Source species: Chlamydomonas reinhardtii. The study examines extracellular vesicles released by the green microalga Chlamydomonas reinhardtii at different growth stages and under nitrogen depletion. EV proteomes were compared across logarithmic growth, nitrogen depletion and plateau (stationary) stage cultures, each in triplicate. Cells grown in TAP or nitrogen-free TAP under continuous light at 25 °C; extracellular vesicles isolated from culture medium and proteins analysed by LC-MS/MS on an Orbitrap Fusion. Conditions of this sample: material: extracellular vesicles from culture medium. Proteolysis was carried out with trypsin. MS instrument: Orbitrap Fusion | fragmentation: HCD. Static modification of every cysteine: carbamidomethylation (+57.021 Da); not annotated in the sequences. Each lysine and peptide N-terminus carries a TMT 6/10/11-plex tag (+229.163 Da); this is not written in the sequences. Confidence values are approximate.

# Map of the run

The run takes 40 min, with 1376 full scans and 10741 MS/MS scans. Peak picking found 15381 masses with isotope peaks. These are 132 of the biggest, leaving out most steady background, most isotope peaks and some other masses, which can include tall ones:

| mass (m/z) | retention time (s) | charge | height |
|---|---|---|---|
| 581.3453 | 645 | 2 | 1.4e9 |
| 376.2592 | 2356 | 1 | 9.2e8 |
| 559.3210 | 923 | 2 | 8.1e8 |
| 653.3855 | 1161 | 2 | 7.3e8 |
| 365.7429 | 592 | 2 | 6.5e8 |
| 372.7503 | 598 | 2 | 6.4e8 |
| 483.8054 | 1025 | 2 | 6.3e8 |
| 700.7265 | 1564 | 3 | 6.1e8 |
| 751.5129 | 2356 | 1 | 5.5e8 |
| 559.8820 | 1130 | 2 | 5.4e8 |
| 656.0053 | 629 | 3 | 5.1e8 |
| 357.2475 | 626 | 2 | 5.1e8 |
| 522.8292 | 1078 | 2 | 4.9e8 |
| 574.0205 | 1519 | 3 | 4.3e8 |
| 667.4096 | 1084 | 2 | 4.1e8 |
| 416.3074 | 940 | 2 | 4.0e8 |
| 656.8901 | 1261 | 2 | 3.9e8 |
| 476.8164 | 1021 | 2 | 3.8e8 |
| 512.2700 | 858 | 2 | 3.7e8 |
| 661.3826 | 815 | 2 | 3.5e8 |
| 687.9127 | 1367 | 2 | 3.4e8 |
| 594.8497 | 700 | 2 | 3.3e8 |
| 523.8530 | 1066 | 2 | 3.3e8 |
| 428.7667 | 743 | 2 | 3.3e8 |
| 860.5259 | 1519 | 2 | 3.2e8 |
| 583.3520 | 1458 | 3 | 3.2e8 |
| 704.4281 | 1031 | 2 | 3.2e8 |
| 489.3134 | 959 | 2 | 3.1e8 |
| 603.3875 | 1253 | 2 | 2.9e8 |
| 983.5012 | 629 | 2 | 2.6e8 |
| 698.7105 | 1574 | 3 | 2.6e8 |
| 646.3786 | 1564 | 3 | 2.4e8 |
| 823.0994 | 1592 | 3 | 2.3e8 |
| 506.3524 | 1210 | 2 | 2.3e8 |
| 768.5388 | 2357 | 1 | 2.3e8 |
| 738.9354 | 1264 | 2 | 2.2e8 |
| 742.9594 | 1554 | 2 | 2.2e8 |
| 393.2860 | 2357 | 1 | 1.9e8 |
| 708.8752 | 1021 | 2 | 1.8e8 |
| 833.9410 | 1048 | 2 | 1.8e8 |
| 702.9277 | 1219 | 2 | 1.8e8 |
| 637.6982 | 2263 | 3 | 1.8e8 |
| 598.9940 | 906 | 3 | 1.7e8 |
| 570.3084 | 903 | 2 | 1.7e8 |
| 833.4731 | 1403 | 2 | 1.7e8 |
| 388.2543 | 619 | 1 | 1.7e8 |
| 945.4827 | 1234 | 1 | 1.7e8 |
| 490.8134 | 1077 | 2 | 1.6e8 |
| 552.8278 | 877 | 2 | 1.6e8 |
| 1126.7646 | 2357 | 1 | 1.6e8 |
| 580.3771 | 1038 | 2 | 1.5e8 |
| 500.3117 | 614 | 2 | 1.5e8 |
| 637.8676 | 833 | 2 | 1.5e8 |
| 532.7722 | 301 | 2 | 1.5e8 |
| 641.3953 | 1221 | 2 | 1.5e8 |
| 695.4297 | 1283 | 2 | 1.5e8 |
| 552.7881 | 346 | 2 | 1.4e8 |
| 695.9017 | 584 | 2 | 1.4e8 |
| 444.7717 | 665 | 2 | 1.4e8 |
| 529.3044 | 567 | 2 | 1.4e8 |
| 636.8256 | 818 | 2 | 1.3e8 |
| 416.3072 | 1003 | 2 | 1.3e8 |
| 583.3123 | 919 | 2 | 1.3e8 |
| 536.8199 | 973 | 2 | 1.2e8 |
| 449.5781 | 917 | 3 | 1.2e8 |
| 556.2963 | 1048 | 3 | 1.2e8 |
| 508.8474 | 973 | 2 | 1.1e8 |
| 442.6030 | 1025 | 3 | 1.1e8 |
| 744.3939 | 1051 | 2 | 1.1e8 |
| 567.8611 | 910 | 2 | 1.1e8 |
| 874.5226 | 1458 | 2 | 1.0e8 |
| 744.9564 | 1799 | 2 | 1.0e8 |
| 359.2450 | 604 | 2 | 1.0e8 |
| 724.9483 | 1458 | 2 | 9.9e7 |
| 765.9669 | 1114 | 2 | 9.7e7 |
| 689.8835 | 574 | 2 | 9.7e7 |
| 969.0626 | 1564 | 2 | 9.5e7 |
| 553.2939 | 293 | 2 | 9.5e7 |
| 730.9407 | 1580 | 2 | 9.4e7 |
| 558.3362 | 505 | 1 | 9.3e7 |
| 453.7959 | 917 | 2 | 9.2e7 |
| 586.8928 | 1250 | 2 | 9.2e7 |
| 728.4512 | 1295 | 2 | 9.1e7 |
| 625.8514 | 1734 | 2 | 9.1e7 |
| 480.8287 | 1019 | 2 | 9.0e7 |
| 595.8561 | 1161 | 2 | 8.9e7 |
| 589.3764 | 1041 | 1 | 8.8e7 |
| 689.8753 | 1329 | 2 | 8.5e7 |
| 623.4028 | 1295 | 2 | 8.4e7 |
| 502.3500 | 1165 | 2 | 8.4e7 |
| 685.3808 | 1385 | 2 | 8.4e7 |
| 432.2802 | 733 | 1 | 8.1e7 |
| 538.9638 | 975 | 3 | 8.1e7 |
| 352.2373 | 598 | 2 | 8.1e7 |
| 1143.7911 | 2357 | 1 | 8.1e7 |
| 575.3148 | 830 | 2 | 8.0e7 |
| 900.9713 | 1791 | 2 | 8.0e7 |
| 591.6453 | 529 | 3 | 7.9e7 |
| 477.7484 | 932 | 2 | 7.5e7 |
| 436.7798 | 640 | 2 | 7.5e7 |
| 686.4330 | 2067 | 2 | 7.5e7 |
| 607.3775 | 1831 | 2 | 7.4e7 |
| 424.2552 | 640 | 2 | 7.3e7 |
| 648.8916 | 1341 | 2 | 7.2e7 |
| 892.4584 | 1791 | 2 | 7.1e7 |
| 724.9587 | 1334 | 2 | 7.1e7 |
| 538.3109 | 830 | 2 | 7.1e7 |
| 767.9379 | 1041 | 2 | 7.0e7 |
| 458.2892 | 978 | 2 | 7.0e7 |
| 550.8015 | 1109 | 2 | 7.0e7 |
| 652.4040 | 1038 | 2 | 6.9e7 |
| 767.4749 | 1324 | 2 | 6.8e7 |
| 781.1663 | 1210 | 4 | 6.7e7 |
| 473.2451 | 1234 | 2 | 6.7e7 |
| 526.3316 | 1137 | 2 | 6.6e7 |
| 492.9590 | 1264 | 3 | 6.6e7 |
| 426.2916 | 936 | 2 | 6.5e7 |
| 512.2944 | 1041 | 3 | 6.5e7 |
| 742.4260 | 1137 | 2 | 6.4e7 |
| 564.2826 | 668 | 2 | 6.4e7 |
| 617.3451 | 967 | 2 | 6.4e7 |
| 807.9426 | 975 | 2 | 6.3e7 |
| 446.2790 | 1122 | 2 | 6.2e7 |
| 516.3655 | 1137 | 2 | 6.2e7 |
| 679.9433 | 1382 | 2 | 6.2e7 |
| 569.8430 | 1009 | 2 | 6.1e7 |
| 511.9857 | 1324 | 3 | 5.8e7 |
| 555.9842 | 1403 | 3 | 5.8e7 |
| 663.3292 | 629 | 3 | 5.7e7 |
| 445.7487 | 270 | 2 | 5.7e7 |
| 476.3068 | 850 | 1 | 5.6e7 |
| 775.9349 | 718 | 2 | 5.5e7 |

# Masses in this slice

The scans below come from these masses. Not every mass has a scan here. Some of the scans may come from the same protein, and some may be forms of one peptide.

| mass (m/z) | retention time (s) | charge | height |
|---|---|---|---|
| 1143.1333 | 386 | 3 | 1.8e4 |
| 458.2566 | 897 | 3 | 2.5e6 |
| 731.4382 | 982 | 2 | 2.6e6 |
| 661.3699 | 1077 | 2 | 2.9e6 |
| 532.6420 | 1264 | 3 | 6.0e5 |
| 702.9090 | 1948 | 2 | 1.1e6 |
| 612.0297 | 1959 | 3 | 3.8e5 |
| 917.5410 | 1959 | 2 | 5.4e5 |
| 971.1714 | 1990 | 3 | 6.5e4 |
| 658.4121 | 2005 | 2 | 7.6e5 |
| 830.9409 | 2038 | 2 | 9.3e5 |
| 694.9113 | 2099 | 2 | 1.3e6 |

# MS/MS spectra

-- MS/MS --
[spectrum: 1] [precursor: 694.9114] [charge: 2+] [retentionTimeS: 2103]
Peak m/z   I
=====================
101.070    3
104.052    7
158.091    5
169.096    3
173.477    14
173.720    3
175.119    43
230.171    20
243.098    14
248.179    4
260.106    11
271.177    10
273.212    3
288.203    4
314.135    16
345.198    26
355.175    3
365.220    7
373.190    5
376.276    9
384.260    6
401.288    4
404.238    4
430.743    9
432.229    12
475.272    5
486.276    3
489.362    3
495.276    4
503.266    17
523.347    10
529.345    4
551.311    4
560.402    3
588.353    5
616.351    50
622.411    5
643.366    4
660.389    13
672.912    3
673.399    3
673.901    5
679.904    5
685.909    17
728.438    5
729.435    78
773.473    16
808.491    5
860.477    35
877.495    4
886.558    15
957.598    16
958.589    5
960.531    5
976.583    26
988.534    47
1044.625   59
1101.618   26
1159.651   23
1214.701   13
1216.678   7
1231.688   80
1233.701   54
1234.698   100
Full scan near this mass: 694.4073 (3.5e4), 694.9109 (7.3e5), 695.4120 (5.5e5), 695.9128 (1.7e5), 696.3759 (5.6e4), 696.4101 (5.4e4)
ID: DSALIMQLLR
Match confidence: confident, 99%
Protein: 14-3-3-like protein (erb14, Q7X7A7)
Peak assignments: 101.070 Q immonium | 104.052 M immonium | 158.091 y1-NH3 | 175.119 y1 | 230.171 tag ion | 260.106 internal-MQ | 271.177 y2-NH3 | 288.203 y2 | 345.198 b1 | 373.190 internal-IMQ | 384.260 y3-NH3 | 401.288 y3 | 404.238 a2 | 432.229 b2 | 475.272 a3 | 486.276 internal-LIMQ | 503.266 b3 | 529.345 y4 | 588.353 a4 | 616.351 b4 | 643.366 y5-NH3 | 660.389 y5 | 685.909 precursor-H2O(2+) | 729.435 b5 | 773.473 y6 | 860.477 b6 | 886.558 y7 | 957.598 y8 | 988.534 b7 | 1044.625 y9 | 1101.618 b8 | 1214.701 b9

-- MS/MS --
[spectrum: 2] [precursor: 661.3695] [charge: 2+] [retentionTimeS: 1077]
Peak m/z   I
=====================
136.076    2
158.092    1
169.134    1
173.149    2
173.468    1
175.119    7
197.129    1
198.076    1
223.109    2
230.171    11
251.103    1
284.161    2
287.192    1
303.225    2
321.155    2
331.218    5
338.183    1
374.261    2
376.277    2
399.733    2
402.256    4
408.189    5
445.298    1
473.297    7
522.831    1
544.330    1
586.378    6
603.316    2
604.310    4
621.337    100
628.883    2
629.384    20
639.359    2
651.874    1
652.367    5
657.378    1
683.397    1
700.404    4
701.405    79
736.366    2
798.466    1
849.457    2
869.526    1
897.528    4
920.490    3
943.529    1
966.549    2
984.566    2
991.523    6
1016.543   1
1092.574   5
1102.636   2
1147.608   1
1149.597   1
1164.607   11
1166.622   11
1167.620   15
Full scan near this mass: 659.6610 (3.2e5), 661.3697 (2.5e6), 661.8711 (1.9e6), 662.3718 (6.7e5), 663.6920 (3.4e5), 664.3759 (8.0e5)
ID: TAALDPVSYR
Match confidence: confident, 99%
Protein: C-type lectin domain-containing protein (CHLRE_01g002824v5, A0A2K3E4V7)
Peak assignments: 136.076 Y immonium | 158.092 y1-NH3 | 169.134 internal-PV-CO | 175.119 y1 | 197.129 internal-PV | 223.109 internal-SY-CO | 230.171 tag ion | 251.103 internal-SY | 284.161 internal-PVS | 303.225 a1 | 321.155 y2-NH3 | 331.218 b1 | 338.183 y2 | 374.261 a2 | 402.256 b2 | 408.189 y3-NH3 | 445.298 a3 | 473.297 b3 | 586.378 b4 | 604.310 y5-NH3 | 621.337 y5 | 652.367 precursor-H2O(2+) | 683.397 b5-H2O | 701.405 b5 | 736.366 y6 | 798.466 b6 | 849.457 y7 | 869.526 a7 | 897.528 b7 | 920.490 y8 | 966.549 b8-H2O | 984.566 b8 | 991.523 y9 | 1147.608 b9

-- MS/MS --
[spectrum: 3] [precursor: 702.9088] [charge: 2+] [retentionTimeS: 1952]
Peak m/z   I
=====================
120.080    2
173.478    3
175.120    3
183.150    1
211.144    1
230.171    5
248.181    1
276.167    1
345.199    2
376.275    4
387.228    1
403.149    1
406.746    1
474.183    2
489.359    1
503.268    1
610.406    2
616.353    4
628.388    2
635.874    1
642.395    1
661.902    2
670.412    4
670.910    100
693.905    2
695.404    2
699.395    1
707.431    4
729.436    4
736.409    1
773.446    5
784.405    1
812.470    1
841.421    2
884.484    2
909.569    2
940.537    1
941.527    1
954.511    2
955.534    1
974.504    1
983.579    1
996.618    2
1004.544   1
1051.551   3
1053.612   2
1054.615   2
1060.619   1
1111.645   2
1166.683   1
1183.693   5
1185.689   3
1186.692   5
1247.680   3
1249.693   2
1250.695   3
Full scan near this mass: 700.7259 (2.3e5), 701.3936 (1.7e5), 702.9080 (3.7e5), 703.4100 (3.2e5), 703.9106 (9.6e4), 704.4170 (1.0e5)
Compared with scan 1, the neutral mass is about 15.99 Da heavier. Recurring here: that scan's b1, b3, b4, b5 and y1. Shifted by that mass: scan 1's b7 to 1004.544, y9 to 1060.619.
ID: DSALIM(+15.99)QLLR
Match confidence: fairly confident, 90%
Protein: 14-3-3-like protein (erb14, Q7X7A7)
Peak assignments: 175.120 y1 | 230.171 tag ion | 345.199 b1 | 503.268 b3 | 616.353 b4 | 670.910 precursor-CH4SO(2+) | 693.905 precursor-H2O(2+) | 729.436 b5 | 812.470 b6-CH4SO | 940.537 b7-CH4SO | 996.618 y9-CH4SO | 1004.544 b7 | 1053.612 b8-CH4SO | 1054.615 b8-CH4SO M+1 | 1060.619 y9

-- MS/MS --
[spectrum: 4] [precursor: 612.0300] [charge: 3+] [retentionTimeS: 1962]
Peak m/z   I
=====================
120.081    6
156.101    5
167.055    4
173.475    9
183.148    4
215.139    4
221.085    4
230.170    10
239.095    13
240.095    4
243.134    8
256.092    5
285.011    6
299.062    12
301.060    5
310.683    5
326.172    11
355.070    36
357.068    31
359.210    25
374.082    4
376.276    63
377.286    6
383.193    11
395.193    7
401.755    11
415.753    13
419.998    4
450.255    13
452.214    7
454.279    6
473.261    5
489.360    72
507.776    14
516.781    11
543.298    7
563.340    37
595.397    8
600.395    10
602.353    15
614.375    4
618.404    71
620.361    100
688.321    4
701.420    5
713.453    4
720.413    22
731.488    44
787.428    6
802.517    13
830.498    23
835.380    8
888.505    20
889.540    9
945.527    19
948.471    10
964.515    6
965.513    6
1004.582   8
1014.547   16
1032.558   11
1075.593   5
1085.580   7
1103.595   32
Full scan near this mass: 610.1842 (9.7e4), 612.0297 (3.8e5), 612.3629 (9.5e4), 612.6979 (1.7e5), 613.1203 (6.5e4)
ID: GYIGPIDSALELK
Match confidence: confident, 99%
Protein: Nucleotide-diphospho-sugar transferase domain-containing protein (CHLRE_12g493750v5, A0A2K3D1U5)
Peak assignments: 215.139 internal-LE-CO | 230.170 tag ion | 243.134 internal-LE | 326.172 internal-PID | 376.276 y1 | 383.193 internal-GPID | 450.255 b2 | 489.360 y2 | 563.340 b3 | 600.395 y3-H2O | 602.353 b4-H2O | 618.404 y3 | 620.361 b4 | 731.488 y4 | 802.517 y5 | 830.498 b6 | 945.527 b7 | 1004.582 y7 | 1014.547 b8-H2O | 1032.558 b8 | 1075.593 a9 | 1085.580 b9-H2O | 1103.595 b9

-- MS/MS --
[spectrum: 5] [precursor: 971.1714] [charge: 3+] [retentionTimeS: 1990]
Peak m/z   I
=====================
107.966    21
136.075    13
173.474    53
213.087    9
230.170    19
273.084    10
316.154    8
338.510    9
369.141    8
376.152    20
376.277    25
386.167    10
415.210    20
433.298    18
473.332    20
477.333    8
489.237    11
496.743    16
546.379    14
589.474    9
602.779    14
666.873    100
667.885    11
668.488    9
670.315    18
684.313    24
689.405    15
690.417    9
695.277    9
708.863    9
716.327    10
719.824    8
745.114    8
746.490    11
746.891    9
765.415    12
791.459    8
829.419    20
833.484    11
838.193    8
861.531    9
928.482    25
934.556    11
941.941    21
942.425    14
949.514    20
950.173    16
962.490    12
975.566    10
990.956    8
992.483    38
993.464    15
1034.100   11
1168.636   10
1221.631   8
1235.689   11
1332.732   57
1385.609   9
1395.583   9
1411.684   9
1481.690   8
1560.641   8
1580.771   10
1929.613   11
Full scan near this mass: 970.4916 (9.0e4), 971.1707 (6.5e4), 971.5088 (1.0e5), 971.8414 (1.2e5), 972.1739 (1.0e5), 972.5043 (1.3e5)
ID: M(+15.99)DSHLYPDYLVPPNYDSLLGK
Match confidence: confident, 99%
Protein: Biotin carboxylase (CHLRE_08g359350v5, A0A2K3DGE7)
Peak assignments: 136.075 Y immonium | 230.170 tag ion | 316.154 internal-DSL | 376.152 internal-YPD | 376.277 y1 | 415.210 b5(2+) | 433.298 y2 | 489.237 internal-LYPD | 496.743 b6(2+) | 546.379 y3 | 602.779 b8(2+) | 666.873 y10(2+) | 684.313 b9(2+) | 716.327 b4 | 746.490 y5 | 765.415 b5-CH4SO | 829.419 b5 | 861.531 y6 | 928.482 b6-CH4SO | 992.483 b6 | 1235.689 y9 | 1332.732 y10

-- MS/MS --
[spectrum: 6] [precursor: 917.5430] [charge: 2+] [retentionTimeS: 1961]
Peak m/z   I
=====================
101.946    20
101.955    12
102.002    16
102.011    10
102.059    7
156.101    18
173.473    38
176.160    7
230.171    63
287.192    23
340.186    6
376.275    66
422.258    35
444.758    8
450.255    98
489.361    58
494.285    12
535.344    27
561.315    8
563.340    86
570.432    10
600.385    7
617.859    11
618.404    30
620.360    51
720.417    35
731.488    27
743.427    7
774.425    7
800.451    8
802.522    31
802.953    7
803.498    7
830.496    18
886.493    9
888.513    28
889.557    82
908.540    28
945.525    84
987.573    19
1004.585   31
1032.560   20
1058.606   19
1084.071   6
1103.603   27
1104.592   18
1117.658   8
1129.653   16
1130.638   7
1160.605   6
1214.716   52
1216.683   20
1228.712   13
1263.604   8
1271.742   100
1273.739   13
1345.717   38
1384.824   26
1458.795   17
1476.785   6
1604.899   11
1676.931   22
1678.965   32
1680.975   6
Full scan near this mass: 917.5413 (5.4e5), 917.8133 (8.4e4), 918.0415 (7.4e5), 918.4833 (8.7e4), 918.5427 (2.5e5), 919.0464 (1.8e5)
Same neutral mass as scan 4, at another charge and at about the same time. Recurring here: that scan's b8, b9, y1, y2, y3, y4, y5 and y7.
ID: GYIGPIDSALELK
Match confidence: confident, 99%
Protein: Nucleotide-diphospho-sugar transferase domain-containing protein (CHLRE_12g493750v5, A0A2K3D1U5)
Peak assignments: 230.171 tag ion | 287.192 b1 | 376.275 y1 | 422.258 a2 | 450.255 b2 | 489.361 y2 | 494.285 y7-NH3(2+) | 535.344 a3 | 563.340 b3 | 600.385 y3-H2O | 618.404 y3 | 620.360 b4 | 731.488 y4 | 802.522 y5 | 830.496 b6 | 889.557 y6 | 908.540 precursor-H2O(2+) | 945.525 b7 | 1004.585 y7 | 1032.560 b8 | 1103.603 b9 | 1117.658 y8 | 1214.716 y9 | 1216.683 b10 | 1271.742 y10 | 1345.717 b11 | 1384.824 y11 | 1458.795 b12

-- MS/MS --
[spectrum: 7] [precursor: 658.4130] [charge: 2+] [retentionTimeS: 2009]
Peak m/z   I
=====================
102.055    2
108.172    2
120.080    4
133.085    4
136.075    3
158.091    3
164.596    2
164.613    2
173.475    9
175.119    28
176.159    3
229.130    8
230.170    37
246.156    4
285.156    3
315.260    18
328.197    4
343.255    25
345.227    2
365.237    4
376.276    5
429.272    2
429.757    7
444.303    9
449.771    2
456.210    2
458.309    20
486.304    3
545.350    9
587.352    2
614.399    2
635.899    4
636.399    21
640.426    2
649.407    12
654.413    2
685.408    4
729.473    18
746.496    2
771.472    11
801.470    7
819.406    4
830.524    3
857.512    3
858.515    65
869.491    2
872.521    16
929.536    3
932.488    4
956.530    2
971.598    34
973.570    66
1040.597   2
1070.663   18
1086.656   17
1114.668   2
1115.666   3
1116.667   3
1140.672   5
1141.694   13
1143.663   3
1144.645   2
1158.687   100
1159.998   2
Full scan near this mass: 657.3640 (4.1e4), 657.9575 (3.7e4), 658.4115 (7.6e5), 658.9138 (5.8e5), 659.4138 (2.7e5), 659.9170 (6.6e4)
ID: ITTLAELVAR
Match confidence: confident, 99%
Protein: Protease Do-like PDZ domain-containing protein (CHLRE_13g579901v5, A0A2K3D0A8)
Peak assignments: 102.055 E immonium | 158.091 y1-NH3 | 175.119 y1 | 229.130 y2-NH3 | 230.170 tag ion | 246.156 y2 | 315.260 a1 | 328.197 y3-NH3 | 343.255 b1 | 345.227 y3 | 444.303 b2 | 458.309 y4 | 545.350 b3 | 587.352 y5 | 640.426 b4-H2O | 649.407 precursor-H2O(2+) | 729.473 b5 | 771.472 y7 | 830.524 a6 | 858.515 b6 | 872.521 y8 | 971.598 b7 | 973.570 y9 | 1070.663 b8 | 1141.694 b9

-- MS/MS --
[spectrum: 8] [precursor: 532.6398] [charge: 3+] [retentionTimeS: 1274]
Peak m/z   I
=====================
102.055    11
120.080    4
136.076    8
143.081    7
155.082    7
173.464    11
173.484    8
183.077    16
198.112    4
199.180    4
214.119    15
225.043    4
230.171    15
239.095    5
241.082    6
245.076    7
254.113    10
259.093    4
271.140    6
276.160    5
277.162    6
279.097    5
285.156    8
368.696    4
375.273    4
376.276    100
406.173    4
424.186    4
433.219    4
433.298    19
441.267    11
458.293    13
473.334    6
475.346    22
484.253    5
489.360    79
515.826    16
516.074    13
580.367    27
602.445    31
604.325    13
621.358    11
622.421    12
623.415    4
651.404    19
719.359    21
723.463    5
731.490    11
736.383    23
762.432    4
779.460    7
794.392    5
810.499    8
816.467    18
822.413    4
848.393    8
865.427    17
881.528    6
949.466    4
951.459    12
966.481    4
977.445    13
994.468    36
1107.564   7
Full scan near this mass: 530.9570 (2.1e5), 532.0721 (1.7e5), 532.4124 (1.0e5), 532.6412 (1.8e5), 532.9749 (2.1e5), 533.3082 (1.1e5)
ID: M(+31.99)LTEEELLK
Match confidence: fairly confident, 90%
Protein: Trimethylguanosine synthase (CHLRE_06g290800v5, A0A2K3DQA1)
Peak assignments: 102.055 E immonium | 230.171 tag ion | 376.276 y1 | 489.360 y2 | 602.445 y3 | 731.490 y4 | 736.383 b4 | 865.427 b5 | 994.468 b6 | 1107.564 b7

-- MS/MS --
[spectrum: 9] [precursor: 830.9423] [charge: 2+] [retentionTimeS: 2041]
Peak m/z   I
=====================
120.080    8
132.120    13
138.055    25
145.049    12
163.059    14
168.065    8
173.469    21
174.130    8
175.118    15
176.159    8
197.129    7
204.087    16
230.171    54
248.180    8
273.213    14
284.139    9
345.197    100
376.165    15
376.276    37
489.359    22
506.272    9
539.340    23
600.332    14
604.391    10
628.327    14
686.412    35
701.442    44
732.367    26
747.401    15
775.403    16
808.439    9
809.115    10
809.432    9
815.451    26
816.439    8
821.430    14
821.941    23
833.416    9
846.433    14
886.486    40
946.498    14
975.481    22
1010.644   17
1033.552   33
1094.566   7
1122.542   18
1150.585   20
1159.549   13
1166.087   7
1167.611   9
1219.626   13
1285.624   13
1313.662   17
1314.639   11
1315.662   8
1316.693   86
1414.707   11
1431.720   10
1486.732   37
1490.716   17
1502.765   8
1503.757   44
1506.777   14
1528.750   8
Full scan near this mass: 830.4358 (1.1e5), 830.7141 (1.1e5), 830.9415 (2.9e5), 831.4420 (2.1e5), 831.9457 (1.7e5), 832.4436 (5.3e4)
ID: DPWFAEFYK
Match confidence: confident, 99%
Protein: Aminotransferase class V domain-containing protein (CHLRE_01g005150v5, A8JFY9)
Peak assignments: 120.080 F immonium | 230.171 tag ion | 284.139 internal-PW | 345.197 b1 | 376.276 y1 | 539.340 y2 | 600.332 a3 | 628.327 b3 | 686.412 y3 | 747.401 a4 | 775.403 b4 | 815.451 y4 | 821.941 precursor-H2O(2+) | 846.433 b5 | 886.486 y5 | 975.481 b6 | 1033.552 y6 | 1122.542 b7 | 1219.626 y7 | 1285.624 b8 | 1316.693 y8

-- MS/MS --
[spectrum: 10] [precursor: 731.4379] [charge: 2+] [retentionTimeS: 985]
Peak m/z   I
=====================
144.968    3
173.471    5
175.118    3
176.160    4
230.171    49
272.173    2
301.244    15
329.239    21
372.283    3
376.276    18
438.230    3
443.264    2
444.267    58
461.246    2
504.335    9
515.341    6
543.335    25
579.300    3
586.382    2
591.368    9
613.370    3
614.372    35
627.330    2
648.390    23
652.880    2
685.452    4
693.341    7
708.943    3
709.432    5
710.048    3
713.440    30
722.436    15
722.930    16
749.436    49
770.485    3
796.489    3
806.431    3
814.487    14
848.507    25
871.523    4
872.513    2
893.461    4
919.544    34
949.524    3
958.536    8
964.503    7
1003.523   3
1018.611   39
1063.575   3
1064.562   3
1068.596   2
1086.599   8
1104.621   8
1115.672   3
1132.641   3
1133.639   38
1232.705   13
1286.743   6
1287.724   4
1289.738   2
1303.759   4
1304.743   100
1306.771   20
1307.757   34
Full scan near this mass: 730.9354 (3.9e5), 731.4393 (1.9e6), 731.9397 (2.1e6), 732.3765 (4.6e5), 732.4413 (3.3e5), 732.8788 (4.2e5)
ID: VDVAVTGSQK
Match confidence: confident, 99%
Protein: Aminotransferase class V domain-containing protein (CHLRE_01g005150v5, A8JFY9)
Peak assignments: 230.171 tag ion | 301.244 a1 | 329.239 b1 | 376.276 y1 | 444.267 b2 | 504.335 y2 | 515.341 a3 | 543.335 b3 | 591.368 y3 | 614.372 b4 | 648.390 y4 | 713.440 b5 | 722.436 precursor-H2O(2+) | 722.930 precursor-NH3(2+) | 749.436 y5 | 814.487 b6 | 848.507 y6 | 919.544 y7 | 958.536 b8 | 1018.611 y8 | 1068.596 b9-H2O | 1086.599 b9 | 1133.639 y9

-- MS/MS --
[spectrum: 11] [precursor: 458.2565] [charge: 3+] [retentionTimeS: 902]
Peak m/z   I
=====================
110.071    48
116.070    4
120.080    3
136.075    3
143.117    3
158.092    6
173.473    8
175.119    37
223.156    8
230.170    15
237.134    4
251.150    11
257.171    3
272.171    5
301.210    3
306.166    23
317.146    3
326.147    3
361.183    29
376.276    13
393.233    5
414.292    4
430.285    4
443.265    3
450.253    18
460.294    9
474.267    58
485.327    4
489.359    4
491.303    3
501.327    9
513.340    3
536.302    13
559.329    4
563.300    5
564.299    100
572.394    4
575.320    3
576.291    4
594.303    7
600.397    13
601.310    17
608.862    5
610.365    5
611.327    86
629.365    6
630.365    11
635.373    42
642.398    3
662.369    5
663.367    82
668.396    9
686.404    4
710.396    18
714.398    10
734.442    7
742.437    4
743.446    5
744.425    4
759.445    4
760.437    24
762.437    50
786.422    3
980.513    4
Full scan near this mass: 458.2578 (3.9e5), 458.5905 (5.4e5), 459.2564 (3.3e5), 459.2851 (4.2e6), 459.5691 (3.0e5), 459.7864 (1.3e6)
ID: YGNVVHLGER
Match confidence: confident, 99%
Protein: Biotin carboxylase (CHLRE_08g359350v5, A0A2K3DGE7)
Peak assignments: 110.071 H immonium | 136.075 Y immonium | 158.092 y1-NH3 | 175.119 y1 | 223.156 internal-HL-CO | 230.170 tag ion | 237.134 internal-VH | 251.150 internal-HL | 306.166 y5(2+) | 361.183 y3 | 393.233 b1 | 450.253 b2 | 474.267 y4 | 536.302 a3 | 564.299 b3 | 594.303 y5-NH3 | 611.327 y5 | 635.373 a4 | 663.367 b4 | 710.396 y6 | 734.442 a5 | 744.425 b5-H2O | 762.437 b5

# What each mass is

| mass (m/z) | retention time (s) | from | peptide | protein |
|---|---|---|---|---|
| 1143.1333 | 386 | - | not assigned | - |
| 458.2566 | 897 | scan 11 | YGNVVHLGER | Biotin carboxylase (A0A2K3DGE7) |
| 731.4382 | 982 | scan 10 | VDVAVTGSQK | Aminotransferase class V domain-containing protein (A8JFY9) |
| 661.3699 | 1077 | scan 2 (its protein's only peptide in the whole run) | TAALDPVSYR | C-type lectin domain-containing protein (A0A2K3E4V7) (rests on one peptide) |
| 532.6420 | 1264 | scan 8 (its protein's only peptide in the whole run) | M(+31.99)LTEEELLK | Trimethylguanosine synthase (A0A2K3DQA1) (rests on one peptide) |
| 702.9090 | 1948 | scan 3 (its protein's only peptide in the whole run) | DSALIM(+15.99)QLLR | erb14 (rests on one peptide) |
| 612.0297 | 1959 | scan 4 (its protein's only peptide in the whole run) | GYIGPIDSALELK | Nucleotide-diphospho-sugar transferase domain-containing protein (A0A2K3D1U5) (rests on one peptide) |
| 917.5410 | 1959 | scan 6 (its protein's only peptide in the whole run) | GYIGPIDSALELK | Nucleotide-diphospho-sugar transferase domain-containing protein (A0A2K3D1U5) (rests on one peptide) |
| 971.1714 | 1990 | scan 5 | M(+15.99)DSHLYPDYLVPPNYDSLLGK | Biotin carboxylase (A0A2K3DGE7) |
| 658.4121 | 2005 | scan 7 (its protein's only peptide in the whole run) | ITTLAELVAR | Protease Do-like PDZ domain-containing protein (A0A2K3D0A8) (rests on one peptide) |
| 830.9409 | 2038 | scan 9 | DPWFAEFYK | Aminotransferase class V domain-containing protein (A8JFY9) |
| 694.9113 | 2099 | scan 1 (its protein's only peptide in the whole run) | DSALIMQLLR | erb14 (rests on one peptide) |

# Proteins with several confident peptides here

- Scans 5 and 11: 2 peptides of Biotin carboxylase (CHLRE_08g359350v5, A0A2K3DGE7). These scans cover residues 260-269 and 409-429 of its 515 residues.
- Scans 9 and 10: 2 peptides of Aminotransferase class V domain-containing protein (CHLRE_01g005150v5, A8JFY9). These scans cover residues 80-88 and 235-244 of its 448 residues.